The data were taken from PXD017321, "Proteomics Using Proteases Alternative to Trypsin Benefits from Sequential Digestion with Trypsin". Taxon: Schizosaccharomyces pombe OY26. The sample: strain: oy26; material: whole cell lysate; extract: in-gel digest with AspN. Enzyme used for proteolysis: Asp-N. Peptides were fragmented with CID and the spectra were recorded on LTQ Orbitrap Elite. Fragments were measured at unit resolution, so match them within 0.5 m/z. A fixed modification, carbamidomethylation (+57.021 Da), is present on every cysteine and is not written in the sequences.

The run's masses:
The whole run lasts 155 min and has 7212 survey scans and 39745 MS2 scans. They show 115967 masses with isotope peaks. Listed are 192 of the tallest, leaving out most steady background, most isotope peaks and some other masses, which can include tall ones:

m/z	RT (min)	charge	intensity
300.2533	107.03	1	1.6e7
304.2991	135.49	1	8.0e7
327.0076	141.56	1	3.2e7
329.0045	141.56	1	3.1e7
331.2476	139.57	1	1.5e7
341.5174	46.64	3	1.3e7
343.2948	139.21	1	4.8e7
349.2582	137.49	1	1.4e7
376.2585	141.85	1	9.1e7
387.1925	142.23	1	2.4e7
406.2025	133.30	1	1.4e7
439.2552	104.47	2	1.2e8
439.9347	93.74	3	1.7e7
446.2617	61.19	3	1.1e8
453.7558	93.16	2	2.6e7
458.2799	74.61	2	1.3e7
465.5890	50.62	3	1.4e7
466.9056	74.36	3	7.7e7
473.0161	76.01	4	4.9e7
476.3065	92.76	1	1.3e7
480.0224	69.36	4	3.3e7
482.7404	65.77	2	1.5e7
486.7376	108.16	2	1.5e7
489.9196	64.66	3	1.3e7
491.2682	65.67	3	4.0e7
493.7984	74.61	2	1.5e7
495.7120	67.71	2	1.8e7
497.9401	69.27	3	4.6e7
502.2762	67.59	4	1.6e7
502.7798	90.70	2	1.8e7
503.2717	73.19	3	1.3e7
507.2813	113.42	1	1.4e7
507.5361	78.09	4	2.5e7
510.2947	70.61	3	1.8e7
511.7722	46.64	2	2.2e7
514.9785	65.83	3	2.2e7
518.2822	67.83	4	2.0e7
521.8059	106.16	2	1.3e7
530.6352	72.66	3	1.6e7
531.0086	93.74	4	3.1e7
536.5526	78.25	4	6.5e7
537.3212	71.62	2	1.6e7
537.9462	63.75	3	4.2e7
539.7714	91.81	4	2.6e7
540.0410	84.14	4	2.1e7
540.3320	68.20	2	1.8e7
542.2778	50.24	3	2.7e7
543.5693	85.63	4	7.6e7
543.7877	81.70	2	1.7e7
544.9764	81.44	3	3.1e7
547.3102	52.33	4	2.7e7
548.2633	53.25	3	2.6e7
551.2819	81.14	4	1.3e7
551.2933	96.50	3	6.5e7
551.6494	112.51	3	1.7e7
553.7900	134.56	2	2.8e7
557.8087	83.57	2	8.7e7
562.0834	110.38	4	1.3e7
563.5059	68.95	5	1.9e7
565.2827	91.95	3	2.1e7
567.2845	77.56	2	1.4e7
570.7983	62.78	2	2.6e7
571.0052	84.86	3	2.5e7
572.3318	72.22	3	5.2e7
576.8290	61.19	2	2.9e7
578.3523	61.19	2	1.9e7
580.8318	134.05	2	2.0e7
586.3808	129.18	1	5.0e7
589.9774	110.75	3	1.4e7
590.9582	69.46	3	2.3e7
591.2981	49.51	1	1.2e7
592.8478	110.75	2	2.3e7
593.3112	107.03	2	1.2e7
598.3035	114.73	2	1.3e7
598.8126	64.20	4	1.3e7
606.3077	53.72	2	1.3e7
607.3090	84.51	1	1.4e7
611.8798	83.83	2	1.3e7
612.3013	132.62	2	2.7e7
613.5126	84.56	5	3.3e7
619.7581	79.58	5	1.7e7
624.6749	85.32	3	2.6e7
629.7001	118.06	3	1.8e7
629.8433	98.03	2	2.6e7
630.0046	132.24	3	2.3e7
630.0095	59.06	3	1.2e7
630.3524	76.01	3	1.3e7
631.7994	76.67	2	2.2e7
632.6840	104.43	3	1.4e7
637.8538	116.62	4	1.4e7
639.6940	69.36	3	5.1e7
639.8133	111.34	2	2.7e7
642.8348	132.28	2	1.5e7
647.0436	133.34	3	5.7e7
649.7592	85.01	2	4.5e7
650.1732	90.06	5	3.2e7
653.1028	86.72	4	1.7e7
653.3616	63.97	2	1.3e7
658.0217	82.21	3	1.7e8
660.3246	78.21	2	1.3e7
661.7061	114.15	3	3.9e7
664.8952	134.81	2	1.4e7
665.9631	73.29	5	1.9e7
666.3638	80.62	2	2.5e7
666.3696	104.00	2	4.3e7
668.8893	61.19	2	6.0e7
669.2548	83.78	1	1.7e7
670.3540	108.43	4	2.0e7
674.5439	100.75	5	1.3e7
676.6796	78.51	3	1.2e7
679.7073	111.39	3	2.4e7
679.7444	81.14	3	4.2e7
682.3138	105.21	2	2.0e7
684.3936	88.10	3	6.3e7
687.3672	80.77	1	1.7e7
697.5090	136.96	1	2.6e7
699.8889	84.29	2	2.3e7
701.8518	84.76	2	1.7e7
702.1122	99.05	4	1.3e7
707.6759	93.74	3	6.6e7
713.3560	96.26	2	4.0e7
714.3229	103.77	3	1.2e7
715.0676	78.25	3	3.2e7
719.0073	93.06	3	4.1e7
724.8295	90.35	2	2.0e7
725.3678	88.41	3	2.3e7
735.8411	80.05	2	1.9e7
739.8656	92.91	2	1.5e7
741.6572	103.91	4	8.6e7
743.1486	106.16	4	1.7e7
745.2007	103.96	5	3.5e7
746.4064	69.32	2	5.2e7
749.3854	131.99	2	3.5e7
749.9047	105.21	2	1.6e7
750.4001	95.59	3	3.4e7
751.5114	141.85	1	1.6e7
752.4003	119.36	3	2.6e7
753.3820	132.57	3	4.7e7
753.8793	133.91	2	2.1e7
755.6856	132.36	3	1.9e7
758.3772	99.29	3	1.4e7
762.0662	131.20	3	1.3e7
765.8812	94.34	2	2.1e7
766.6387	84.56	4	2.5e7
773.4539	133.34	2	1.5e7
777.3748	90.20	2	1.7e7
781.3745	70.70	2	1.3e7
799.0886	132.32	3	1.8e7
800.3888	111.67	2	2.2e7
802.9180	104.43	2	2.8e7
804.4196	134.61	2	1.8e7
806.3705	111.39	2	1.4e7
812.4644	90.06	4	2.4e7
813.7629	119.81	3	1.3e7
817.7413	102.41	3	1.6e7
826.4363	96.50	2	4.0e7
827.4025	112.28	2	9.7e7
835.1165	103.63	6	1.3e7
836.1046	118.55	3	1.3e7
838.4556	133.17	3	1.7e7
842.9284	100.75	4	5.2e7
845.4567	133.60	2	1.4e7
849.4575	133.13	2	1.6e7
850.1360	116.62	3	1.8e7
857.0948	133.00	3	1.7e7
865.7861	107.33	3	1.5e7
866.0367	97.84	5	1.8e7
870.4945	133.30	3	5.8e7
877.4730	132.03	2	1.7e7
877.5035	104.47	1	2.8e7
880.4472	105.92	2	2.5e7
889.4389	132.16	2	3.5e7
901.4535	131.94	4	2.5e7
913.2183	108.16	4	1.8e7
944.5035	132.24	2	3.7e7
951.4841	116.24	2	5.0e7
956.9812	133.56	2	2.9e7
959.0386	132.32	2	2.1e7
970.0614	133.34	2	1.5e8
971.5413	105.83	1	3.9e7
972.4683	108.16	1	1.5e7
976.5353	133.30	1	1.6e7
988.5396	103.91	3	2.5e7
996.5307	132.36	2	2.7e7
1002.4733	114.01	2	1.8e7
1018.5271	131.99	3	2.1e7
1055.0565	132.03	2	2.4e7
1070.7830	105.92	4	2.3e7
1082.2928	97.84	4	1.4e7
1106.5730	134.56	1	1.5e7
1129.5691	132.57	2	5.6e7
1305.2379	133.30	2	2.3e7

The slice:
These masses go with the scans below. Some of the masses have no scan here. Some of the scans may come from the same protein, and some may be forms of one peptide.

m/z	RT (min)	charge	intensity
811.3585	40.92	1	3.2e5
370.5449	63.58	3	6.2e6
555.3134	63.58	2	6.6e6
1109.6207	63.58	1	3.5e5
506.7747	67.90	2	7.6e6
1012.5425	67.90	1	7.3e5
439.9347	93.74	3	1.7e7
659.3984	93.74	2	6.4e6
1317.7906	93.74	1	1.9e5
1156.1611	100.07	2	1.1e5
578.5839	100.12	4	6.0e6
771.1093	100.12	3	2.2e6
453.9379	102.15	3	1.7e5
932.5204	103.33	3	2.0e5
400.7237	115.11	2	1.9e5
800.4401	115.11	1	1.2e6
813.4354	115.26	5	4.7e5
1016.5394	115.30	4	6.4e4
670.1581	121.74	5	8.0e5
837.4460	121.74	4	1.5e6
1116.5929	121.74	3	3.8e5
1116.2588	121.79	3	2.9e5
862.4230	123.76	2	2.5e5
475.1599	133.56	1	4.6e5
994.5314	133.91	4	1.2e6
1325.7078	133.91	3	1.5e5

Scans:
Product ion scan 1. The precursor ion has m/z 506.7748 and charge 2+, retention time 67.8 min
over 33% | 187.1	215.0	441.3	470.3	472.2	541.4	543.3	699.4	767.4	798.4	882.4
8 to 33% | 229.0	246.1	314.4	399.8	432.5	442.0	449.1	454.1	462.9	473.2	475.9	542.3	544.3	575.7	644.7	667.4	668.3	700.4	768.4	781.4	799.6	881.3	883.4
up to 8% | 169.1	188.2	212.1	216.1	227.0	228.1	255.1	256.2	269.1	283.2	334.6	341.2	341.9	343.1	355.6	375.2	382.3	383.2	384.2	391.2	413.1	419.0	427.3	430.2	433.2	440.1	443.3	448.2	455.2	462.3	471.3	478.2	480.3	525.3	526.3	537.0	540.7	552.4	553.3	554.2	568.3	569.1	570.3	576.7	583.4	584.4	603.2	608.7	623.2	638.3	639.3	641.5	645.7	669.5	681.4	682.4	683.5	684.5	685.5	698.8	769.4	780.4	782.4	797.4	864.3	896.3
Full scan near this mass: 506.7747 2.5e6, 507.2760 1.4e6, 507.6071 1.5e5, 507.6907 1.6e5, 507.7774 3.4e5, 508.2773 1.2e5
Peak identities:
ion	m/z
a2	187.1
b2	215.0
y2-NH3	229.0
y2	246.1
y3	375.2
y7++	399.8
b8++	441.3
b4	470.3
b4 isotope	471.3
y4	472.2
y4 isotope	473.2
y5-H2O	525.3
b5	541.4
b5 isotope	542.3
y5	543.3
y5 isotope	544.3
b6	638.3
b6 isotope	639.3
y6-H2O	681.4
y6	699.4
y6 isotope	700.4
b7	767.4
b7 isotope	768.4
y7-H2O	780.4
y7-NH3	781.4
y7-NH3 isotope	782.4
y7	798.4
y7 isotope	799.6
b8	881.3
Possible sequences: {"DVVRAPENL": "99%"}
Protein: Probable 5-methyltetrahydropteroyltriglutamate--homocysteine methyltransferase (met26, Q9UT19)

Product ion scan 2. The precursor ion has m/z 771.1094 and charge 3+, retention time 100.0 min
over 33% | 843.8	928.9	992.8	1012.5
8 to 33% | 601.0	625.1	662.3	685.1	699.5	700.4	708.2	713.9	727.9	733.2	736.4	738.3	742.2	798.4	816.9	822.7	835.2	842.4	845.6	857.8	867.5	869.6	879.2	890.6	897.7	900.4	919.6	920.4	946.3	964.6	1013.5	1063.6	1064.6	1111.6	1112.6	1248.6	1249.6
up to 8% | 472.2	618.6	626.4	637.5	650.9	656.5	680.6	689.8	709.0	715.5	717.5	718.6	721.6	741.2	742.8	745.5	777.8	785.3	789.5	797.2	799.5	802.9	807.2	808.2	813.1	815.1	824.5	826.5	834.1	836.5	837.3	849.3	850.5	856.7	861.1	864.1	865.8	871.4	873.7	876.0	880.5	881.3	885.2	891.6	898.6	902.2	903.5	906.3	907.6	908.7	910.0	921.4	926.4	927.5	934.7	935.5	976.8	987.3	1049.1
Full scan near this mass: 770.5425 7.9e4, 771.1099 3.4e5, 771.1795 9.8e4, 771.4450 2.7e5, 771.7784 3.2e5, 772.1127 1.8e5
Against scan 1, the neutral mass is about 1298.77 Da heavier. Recurring here: that scan's y4 and y7. Moved by the same mass, divided by the ion's charge: that scan's y7++ to 1049.1 (y20++ here).
Peak identities:
ion	m/z
y4	472.2
b12++	601.0
y11++	625.1
b6	626.4
y19+++	662.3
b14++	708.2
y14++	738.3
y7	798.4
y7 isotope	799.5
b8	836.5
y16++	843.8
y8-NH3	880.5
y18++	928.9
b10	964.6
y19++	992.8
y9	1012.5
y9 isotope	1013.5
y20++	1049.1
b11	1063.6
b11 isotope	1064.6
y10	1111.6
y10 isotope	1112.6
y11	1248.6
y11 isotope	1249.6
Possible sequences: {"DVLKGLPIAGVHVDVVRAPENL": "99%"}
Protein: Probable 5-methyltetrahydropteroyltriglutamate--homocysteine methyltransferase (met26, Q9UT19)

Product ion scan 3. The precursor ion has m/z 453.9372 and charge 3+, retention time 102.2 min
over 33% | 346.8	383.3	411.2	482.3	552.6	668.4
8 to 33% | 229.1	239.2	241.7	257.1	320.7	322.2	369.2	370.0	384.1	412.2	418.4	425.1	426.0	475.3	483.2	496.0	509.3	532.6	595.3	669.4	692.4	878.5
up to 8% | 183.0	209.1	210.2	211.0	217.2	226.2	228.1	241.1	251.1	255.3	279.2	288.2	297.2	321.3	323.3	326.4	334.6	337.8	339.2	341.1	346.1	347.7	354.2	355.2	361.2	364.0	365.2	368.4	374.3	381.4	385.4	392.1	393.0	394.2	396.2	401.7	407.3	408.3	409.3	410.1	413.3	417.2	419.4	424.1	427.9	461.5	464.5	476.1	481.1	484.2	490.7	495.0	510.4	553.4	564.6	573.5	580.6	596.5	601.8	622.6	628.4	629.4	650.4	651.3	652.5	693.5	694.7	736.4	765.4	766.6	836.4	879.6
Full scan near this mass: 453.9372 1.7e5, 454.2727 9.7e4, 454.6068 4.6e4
Peak identities:
ion	m/z
a2	229.1
b2-H2O	239.2
y5++	241.7
b2	257.1
y7++	346.8
y3	354.2
b7++	383.3
y4	411.2
y4 isotope	412.2
b9++	475.3
y5	482.3
y5 isotope	483.2
y10++	496.0
y11++	552.6
y6	595.3
y6 isotope	596.5
b6	668.4
b6 isotope	669.4
y7	692.4
y7 isotope	693.5
b7	765.4
b8	878.5
b8 isotope	879.6
Possible sequences: {"[+42.0106]-DVLKGLPIAGVHV": "70%"}
Protein: Probable 5-methyltetrahydropteroyltriglutamate--homocysteine methyltransferase (met26, Q9UT19), if the peptide is right

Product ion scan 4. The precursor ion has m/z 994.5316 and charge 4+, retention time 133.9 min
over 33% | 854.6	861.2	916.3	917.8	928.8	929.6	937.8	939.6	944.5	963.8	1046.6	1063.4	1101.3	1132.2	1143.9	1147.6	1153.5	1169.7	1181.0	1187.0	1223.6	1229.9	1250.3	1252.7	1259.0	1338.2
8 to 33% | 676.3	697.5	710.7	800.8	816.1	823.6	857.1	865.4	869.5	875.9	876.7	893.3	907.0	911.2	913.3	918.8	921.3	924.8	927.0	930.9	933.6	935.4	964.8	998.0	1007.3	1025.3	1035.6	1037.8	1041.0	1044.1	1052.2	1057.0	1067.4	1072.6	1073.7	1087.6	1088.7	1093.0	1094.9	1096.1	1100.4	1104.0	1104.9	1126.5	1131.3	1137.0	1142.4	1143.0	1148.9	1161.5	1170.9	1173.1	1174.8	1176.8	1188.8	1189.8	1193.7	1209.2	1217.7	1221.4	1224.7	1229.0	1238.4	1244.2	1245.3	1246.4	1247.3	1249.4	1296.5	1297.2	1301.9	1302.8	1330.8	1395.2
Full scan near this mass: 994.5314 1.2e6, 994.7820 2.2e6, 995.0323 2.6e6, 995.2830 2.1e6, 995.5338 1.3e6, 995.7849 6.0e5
Peak identities:
ion	m/z
y7	676.3
b26+++	963.8
y10	1087.6
b20++	1132.2
b31+++	1148.9
y23++	1259.0
b24++	1338.2
Possible sequences: {"DLPQEILASYKEAYETLGKIGKLILTTYFGSLQSNA": "85%"}
Protein: Probable 5-methyltetrahydropteroyltriglutamate--homocysteine methyltransferase (met26, Q9UT19)

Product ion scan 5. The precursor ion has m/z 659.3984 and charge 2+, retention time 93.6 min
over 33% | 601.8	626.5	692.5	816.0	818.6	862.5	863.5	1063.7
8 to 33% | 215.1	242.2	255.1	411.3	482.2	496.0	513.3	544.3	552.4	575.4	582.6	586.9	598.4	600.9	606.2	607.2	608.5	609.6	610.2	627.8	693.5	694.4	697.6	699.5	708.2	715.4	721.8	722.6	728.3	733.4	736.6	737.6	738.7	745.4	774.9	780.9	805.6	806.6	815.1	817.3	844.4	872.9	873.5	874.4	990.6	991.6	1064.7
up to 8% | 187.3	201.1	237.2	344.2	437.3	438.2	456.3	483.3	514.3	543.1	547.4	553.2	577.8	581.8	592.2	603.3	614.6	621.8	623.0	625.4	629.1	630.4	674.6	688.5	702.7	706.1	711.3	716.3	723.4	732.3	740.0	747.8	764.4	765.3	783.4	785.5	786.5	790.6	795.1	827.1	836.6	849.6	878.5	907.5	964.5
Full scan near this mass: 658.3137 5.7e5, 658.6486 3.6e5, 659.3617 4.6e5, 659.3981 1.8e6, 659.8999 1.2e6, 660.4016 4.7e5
Relative to scan 2, the neutral mass is about 993.52 Da lighter. Recurring here: scan 2's b6, b8, b11 and b12++. Shifted by that mass, divided by the ion's charge: scan 2's y11 to 255.1 (y2 here), y19++ to 496.0 (y10++ here), y20++ to 552.4 (y11++ here).
Peak identities:
ion	m/z
a2	187.3
b2	215.1
y2-H2O	237.2
y2	255.1
y4	411.3
b4-H2O	438.2
b4	456.3
y5	482.2
y5 isotope	483.3
y10++	496.0
b5	513.3
b5 isotope	514.3
y11++	552.4
a6	598.4
b12++	600.9
y12++	601.8
b6	626.5
y7	692.5
y7 isotope	693.5
y8	805.6
b8-H2O	818.6
b8	836.6
y9	862.5
y9 isotope	863.5
b9	907.5
y10	990.6
y10 isotope	991.6
b11	1063.7
b11 isotope	1064.7
Possible sequences: {"DVLKGLPIAGVHV": "99%"}
Protein: Probable 5-methyltetrahydropteroyltriglutamate--homocysteine methyltransferase (met26, Q9UT19)

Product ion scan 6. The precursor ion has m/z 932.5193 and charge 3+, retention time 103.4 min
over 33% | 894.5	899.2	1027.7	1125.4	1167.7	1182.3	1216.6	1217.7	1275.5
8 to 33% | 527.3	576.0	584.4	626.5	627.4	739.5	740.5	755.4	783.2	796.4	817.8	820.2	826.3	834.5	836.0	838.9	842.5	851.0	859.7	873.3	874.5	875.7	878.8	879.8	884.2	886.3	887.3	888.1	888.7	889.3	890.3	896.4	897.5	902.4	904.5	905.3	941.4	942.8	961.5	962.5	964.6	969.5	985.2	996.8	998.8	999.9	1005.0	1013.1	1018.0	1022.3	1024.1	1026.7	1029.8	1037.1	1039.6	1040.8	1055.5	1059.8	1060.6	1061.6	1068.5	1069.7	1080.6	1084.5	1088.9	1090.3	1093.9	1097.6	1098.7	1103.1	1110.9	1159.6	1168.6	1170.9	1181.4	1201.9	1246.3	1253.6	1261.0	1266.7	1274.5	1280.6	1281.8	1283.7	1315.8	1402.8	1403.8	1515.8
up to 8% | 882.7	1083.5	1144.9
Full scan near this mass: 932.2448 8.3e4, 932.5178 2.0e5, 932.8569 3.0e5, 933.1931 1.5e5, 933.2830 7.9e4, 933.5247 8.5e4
Peak identities:
ion	m/z
b5	527.3
b11++	584.4
b6	626.5
b6 isotope	627.4
b7	739.5
b7 isotope	740.5
b8	796.4
y7	874.5
y25+++	894.5
y8	961.5
b10	1039.6
y9	1060.6
y9 isotope	1061.6
b22++	1125.4
y10	1159.6
b11	1167.7
b11 isotope	1168.6
y22++	1170.9
y11	1216.6
y11 isotope	1217.7
b12	1280.6
b12 isotope	1281.8
y12	1315.8
y13	1402.8
y13 isotope	1403.8
y14	1515.8
Possible sequences: {"DRALAVLGENQIISVGVVSGRNIWKT": "99%"}
Protein: Probable 5-methyltetrahydropteroyltriglutamate--homocysteine methyltransferase (met26, Q9UT19)

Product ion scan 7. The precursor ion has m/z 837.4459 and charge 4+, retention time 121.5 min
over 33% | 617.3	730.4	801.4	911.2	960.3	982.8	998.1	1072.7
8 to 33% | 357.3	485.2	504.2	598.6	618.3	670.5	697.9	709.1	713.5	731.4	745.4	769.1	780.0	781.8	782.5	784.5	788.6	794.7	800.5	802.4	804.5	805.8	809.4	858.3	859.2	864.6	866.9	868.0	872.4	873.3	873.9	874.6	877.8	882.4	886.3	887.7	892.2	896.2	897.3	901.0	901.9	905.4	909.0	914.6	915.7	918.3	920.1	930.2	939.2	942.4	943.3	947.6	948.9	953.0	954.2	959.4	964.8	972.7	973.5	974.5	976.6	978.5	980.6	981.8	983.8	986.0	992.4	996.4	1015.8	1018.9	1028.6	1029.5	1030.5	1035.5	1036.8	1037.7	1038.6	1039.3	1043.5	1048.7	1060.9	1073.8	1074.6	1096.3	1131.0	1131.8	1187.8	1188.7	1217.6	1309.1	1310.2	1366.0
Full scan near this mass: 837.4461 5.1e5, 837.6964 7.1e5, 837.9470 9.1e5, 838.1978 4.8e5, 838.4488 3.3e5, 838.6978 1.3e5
Peak identities:
ion	m/z
y5	504.2
y6	617.3
y6 isotope	618.3
y7	730.4
y7 isotope	731.4
y8	801.4
y8 isotope	802.4
b23+++	911.2
y9	914.6
y18++	960.3
y10	1043.5
b22++	1309.1
b23++	1366.0
Possible sequences: {"DQINPEIKRWFAFAVEKCAELAILTKAAN": "99%"}
Protein: Probable 5-methyltetrahydropteroyltriglutamate--homocysteine methyltransferase (met26, Q9UT19)

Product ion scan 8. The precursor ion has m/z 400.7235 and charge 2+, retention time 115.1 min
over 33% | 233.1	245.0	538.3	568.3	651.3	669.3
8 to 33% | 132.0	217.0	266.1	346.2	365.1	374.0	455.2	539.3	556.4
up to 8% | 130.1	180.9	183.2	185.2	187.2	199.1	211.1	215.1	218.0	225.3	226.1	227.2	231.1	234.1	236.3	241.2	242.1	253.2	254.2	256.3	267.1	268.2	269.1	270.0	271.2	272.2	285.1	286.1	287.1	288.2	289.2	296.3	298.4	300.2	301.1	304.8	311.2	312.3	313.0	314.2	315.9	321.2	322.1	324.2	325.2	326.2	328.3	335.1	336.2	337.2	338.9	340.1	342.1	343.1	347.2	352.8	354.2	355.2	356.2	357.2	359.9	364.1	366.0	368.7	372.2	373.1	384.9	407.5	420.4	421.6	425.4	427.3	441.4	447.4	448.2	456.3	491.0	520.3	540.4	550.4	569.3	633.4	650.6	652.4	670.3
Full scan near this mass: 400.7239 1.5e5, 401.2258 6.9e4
Peak identities:
ion	m/z
y1	132.0
y2-H2O	215.1
a2	217.0
y2	233.1
b2	245.0
y3	346.2
a4	427.3
y4-H2O	441.4
b4	455.2
b4 isotope	456.3
y5	556.4
b5	568.3
b5 isotope	569.3
b6-H2O	651.3
b6-H2O isotope	652.4
b6	669.3
b6 isotope	670.3
Possible sequences: {"DEPILTL": "98%"}
Protein: Probable 5-methyltetrahydropteroyltriglutamate--homocysteine methyltransferase (met26, Q9UT19)

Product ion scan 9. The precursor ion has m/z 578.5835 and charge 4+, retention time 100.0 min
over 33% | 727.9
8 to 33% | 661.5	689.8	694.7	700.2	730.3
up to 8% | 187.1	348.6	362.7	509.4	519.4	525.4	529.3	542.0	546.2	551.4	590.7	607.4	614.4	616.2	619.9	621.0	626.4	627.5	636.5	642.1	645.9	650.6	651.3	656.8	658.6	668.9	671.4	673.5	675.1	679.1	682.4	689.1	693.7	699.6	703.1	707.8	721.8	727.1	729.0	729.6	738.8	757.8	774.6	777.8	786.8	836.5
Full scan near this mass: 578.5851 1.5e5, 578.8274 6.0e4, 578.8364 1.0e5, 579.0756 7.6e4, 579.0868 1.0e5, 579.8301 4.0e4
Peak identities:
ion	m/z
y5-H2O	525.4
b6	626.4
b6 isotope	627.5
b13++	650.6
b20+++	689.8
y20+++	700.2
y13++	703.1
b21+++	727.9
y14-NH3++	730.3
Possible sequences: {"DVLKGLPIAGVHVDVVRAPENL": "99%"}
Protein: Probable 5-methyltetrahydropteroyltriglutamate--homocysteine methyltransferase (met26, Q9UT19)

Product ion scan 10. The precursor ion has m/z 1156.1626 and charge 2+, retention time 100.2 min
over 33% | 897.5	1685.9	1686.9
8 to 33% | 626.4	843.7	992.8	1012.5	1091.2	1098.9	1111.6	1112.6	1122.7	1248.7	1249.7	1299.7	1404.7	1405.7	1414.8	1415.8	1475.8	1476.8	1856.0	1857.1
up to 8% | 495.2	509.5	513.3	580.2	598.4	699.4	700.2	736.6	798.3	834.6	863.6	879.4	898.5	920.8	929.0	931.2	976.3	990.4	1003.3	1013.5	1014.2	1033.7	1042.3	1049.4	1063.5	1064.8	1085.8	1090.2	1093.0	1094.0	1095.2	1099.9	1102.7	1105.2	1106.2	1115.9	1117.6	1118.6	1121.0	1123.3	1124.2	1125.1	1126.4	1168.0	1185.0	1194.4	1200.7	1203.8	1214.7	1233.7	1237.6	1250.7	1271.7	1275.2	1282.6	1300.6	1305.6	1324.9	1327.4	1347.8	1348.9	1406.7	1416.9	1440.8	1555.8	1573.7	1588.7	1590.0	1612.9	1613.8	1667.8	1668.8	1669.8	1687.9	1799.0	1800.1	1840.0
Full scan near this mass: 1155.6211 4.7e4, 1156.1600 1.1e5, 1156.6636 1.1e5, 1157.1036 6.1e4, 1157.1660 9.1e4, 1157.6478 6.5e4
Same neutral mass as scan 2, in a different charge state and at about the same time. Shared peaks include scan 2's b6, y9, y10, y11, y16++ and y19++.
Peak identities:
ion	m/z
b5-H2O	495.2
b5	513.3
a6	598.4
b6	626.4
y6	699.4
y6 isotope	700.2
y16++	843.7
y8	897.5
y8 isotope	898.5
y19++	992.8
y9	1012.5
y9 isotope	1013.5
y21++	1098.9
y10	1111.6
y10 isotope	1112.6
b12	1200.7
y11	1248.7
y11 isotope	1249.7
b13-NH3	1282.6
b13	1299.7
b13 isotope	1300.6
y12	1347.8
y12 isotope	1348.9
y13	1404.7
y13 isotope	1405.7
b14	1414.8
b14 isotope	1415.8
y14	1475.8
y14 isotope	1476.8
b16	1612.9
b16 isotope	1613.8
y16-H2O	1667.8
y16-NH3	1668.8
y16-NH3 isotope	1669.8
y16	1685.9
y16 isotope	1686.9
y17	1799.0
y17 isotope	1800.1
b18	1840.0
y18	1856.0
y18 isotope	1857.1
Possible sequences: {"DVLKGLPIAGVHVDVVRAPENL": "99%"}
Protein: Probable 5-methyltetrahydropteroyltriglutamate--homocysteine methyltransferase (met26, Q9UT19)

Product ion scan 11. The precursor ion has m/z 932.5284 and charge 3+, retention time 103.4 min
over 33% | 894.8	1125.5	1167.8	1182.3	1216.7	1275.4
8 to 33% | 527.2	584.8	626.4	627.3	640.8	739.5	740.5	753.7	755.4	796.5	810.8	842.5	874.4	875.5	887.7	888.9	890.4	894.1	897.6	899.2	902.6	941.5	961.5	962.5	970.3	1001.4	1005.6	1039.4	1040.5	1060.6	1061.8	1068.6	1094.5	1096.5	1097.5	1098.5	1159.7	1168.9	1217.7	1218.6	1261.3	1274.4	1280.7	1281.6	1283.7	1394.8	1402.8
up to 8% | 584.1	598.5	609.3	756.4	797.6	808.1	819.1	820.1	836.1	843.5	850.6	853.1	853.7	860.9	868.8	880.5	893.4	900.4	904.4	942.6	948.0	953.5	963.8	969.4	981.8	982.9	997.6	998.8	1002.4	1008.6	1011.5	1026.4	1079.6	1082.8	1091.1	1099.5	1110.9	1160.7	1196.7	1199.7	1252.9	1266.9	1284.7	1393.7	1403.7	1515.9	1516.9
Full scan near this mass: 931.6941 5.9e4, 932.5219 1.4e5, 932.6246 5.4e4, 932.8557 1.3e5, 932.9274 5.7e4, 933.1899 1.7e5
Same precursor as scan 6 and at about the same time. Recurring here: scan 6's b12, b22++, y7, y9, y10, y11, y13 and y14.
Peak identities:
ion	m/z
b5	527.2
b6-NH3	609.3
b6	626.4
b6 isotope	627.3
b12++	640.8
b7	739.5
b8	796.5
y24+++	842.5
y7	874.4
y8 or b19++	961.5
a10	1011.5
b10	1039.4
y9	1060.6
y9 isotope	1061.8
b22++	1125.5
y10	1159.7
y10 isotope	1160.7
b11	1167.8
b11 isotope	1168.9
y11-NH3	1199.7
y11	1216.7
y11 isotope	1217.7
b12	1280.7
b12 isotope	1281.6
b13	1393.7
y13	1402.8
y13 isotope	1403.7
y14	1515.9
y14 isotope	1516.9
Possible sequences: {"DRALAVLGENQIISVGVVSGRNIWKT": "90%"}
Protein: Probable 5-methyltetrahydropteroyltriglutamate--homocysteine methyltransferase (met26, Q9UT19)

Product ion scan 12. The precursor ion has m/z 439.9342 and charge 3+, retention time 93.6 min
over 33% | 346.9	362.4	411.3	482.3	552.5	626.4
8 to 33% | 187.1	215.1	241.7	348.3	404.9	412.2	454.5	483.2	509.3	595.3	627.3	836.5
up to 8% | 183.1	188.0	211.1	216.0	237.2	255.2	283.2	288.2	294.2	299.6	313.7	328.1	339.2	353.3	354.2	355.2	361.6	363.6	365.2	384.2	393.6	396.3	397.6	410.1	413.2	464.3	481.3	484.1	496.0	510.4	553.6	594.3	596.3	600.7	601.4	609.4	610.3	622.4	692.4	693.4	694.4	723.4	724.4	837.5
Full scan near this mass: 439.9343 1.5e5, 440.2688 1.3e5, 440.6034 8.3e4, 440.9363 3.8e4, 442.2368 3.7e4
The same neutral mass as scan 5, at another charge and at about the same time. Recurring here: scan 5's b6, b8, y2, y4, y5, y7, y10++ and y11++.
Peak identities:
ion	m/z
a2	187.1
b2	215.1
y5++	241.7
y2	255.2
y7++	346.9
b7-H2O++	353.3
y3	354.2
y3 isotope	355.2
b7++	362.4
y4	411.3
y4 isotope	412.2
b9++	454.5
y5-H2O	464.3
y5	482.3
y5 isotope	483.2
y10++	496.0
y11++	552.5
y6	595.3
y6 isotope	596.3
b6-NH3	609.4
b6	626.4
b6 isotope	627.3
y7	692.4
b7	723.4
b7 isotope	724.4
b8	836.5
b8 isotope	837.5
Possible sequences: {"DVLKGLPIAGVHV": "99%"}
Protein: Probable 5-methyltetrahydropteroyltriglutamate--homocysteine methyltransferase (met26, Q9UT19)

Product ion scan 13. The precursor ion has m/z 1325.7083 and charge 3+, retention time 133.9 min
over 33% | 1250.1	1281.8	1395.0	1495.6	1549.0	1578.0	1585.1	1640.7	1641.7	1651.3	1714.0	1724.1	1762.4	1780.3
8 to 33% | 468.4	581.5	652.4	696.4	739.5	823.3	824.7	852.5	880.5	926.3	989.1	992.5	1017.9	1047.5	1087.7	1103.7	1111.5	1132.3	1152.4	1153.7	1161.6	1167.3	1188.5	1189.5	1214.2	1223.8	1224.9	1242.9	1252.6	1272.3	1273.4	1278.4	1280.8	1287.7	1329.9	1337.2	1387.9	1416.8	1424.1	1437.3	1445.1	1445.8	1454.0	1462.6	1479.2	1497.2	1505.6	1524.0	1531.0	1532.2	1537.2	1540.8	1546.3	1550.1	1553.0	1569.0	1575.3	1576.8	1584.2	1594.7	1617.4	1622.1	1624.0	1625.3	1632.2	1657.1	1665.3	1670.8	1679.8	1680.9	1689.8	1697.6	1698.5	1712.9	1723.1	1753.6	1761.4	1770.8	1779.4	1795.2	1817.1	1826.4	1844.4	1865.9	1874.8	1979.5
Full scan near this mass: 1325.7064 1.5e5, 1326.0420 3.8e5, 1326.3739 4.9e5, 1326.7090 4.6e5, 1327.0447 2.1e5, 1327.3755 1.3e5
Peak identities:
ion	m/z
b6	696.4
y8	823.3
b8	880.5
y10	1087.7
b20++	1132.3
y11	1188.5
b22++	1224.9
y34+++ or y23-H2O++	1250.1
b23-H2O++	1272.3
b12	1387.9
b26++	1445.1
b27++	1495.6
b28++	1576.8
y29++	1584.2
y30++	1640.7
b29-H2O++	1641.7
y16	1712.9
y32++	1761.4
b32++	1779.4
Possible sequences: {"DLPQEILASYKEAYETLGKIGKLILTTYFGSLQSNA": "90%"}
Protein: Probable 5-methyltetrahydropteroyltriglutamate--homocysteine methyltransferase (met26, Q9UT19)

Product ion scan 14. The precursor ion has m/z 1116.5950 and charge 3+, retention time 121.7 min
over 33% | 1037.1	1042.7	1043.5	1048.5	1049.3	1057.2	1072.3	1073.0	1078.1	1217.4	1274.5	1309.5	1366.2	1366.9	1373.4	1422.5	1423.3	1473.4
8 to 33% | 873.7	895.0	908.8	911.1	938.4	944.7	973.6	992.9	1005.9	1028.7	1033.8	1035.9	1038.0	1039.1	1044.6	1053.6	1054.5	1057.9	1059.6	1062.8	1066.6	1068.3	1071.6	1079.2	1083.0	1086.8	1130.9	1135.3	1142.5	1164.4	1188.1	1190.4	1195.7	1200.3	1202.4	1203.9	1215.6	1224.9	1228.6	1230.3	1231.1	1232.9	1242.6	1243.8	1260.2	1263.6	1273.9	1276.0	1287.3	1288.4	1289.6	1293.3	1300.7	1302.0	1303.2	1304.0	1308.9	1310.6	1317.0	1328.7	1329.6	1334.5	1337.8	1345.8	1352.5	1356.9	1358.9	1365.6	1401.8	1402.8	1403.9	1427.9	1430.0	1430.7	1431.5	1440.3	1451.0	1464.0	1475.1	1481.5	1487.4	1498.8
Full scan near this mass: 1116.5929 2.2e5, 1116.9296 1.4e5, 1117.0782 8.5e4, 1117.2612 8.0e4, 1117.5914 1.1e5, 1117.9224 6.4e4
Peak identities:
ion	m/z
b15++	908.8
b8	938.4
b17++	1037.1
y28+++	1078.1
b20++	1217.4
b21++	1273.9
y12	1274.5
b22++	1309.5
y13	1402.8
y13 isotope	1403.9
b24++	1422.5
b12	1498.8
Possible sequences: {"DQINPEIKRWFAFAVEKCAELAILTKAAN selected as M+1": "85%"}
Protein: Probable 5-methyltetrahydropteroyltriglutamate--homocysteine methyltransferase (met26, Q9UT19)

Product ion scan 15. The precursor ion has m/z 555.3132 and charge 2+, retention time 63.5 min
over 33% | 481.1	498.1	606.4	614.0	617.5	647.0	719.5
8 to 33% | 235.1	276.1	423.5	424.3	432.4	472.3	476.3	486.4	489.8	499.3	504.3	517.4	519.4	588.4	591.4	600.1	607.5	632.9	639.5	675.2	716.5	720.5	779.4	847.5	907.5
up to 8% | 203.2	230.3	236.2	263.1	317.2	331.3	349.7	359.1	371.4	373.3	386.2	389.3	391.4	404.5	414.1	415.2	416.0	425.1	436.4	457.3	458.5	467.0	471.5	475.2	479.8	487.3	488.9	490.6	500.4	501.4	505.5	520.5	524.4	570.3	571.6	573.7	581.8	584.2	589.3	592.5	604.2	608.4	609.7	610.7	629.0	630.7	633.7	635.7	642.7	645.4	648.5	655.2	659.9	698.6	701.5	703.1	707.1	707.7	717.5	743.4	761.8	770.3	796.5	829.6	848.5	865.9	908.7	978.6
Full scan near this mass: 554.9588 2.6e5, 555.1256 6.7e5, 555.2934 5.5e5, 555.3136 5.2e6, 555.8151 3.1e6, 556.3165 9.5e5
Peak identities:
ion	m/z
y2	203.2
a2	235.1
b2	263.1
y3	331.3
b3-H2O	373.3
y8++	424.3
y4	432.4
a4	476.3
b4-H2O	486.4
y9++	498.1
y5-H2O	501.4
b4	504.3
y5	519.4
y5 isotope	520.5
y6-H2O	588.4
b5	591.4
b5 isotope	592.5
y6	606.4
y6 isotope	607.5
y7-H2O	701.5
y7	719.5
y7 isotope	720.5
b7	779.4
y8-H2O	829.6
y8	847.5
y8 isotope	848.5
b8	907.5
b8 isotope	908.7
b9	978.6
Possible sequences: {"DFKLSSTKAL": "99%"}
Protein: Probable 5-methyltetrahydropteroyltriglutamate--homocysteine methyltransferase (met26, Q9UT19)

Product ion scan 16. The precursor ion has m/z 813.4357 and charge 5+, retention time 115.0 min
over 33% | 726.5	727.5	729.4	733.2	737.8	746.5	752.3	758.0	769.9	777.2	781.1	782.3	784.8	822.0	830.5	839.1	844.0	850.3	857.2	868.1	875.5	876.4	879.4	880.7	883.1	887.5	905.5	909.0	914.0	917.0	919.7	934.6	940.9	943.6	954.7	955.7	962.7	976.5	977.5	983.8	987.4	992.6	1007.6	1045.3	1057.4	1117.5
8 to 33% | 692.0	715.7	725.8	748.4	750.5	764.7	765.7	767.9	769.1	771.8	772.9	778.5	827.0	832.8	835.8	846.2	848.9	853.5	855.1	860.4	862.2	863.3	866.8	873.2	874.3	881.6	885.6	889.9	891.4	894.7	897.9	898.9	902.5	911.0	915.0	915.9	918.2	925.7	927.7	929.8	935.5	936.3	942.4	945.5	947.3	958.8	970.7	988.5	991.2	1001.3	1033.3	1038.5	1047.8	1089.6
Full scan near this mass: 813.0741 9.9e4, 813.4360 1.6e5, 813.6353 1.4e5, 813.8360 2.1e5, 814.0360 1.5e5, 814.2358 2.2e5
Peak identities:
ion	m/z
y7	726.5
y7 isotope	727.5
b8	875.5
y9	976.5
y9 isotope	977.5
y10	1089.6
b10 or y21++	1117.5
Possible sequences: {"DFQKATAIIEKAISAVGSERVQVASSSSILHIPHSLSGE": "90%"}
Protein: Probable 5-methyltetrahydropteroyltriglutamate--homocysteine methyltransferase (met26, Q9UT19)

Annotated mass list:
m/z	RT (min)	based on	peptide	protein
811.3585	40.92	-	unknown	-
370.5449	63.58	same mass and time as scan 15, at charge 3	DFKLSSTKAL	met26
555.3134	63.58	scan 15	DFKLSSTKAL	met26
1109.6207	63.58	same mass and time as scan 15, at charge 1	DFKLSSTKAL	met26
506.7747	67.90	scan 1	DVVRAPENL	met26
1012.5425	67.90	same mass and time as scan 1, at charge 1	DVVRAPENL	met26
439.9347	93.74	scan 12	DVLKGLPIAGVHV	met26
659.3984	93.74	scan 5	DVLKGLPIAGVHV	met26
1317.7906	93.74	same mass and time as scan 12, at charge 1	DVLKGLPIAGVHV	met26
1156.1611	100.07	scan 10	DVLKGLPIAGVHVDVVRAPENL	met26
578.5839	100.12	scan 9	DVLKGLPIAGVHVDVVRAPENL	met26
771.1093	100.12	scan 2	DVLKGLPIAGVHVDVVRAPENL	met26
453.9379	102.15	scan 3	[+42.0106]-DVLKGLPIAGVHV (uncertain)	met26, if the peptide is right
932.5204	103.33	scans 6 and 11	DRALAVLGENQIISVGVVSGRNIWKT	met26
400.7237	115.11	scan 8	DEPILTL	met26
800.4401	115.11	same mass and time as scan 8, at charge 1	DEPILTL	met26
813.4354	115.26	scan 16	DFQKATAIIEKAISAVGSERVQVASSSSILHIPHSLSGE	met26
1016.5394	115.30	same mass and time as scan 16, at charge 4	DFQKATAIIEKAISAVGSERVQVASSSSILHIPHSLSGE	met26
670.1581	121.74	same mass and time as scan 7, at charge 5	DQINPEIKRWFAFAVEKCAELAILTKAAN	met26
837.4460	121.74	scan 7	DQINPEIKRWFAFAVEKCAELAILTKAAN	met26
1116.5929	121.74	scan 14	DQINPEIKRWFAFAVEKCAELAILTKAAN selected as M+1	met26
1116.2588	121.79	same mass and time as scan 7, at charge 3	DQINPEIKRWFAFAVEKCAELAILTKAAN	met26
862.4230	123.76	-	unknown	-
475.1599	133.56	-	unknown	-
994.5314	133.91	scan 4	DLPQEILASYKEAYETLGKIGKLILTTYFGSLQSNA	met26
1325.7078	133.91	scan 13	DLPQEILASYKEAYETLGKIGKLILTTYFGSLQSNA	met26

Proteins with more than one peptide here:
- Scans 1, 2, 4, 5, 6, 7, 8, 9, 10, 11, 12, 13, 14, 15 and 16: 9 peptides of Probable 5-methyltetrahydropteroyltriglutamate--homocysteine methyltransferase (met26, Q9UT19). These scans cover residues 139-148 and 214-372 of its 764 residues. Scan 3 may belong here too.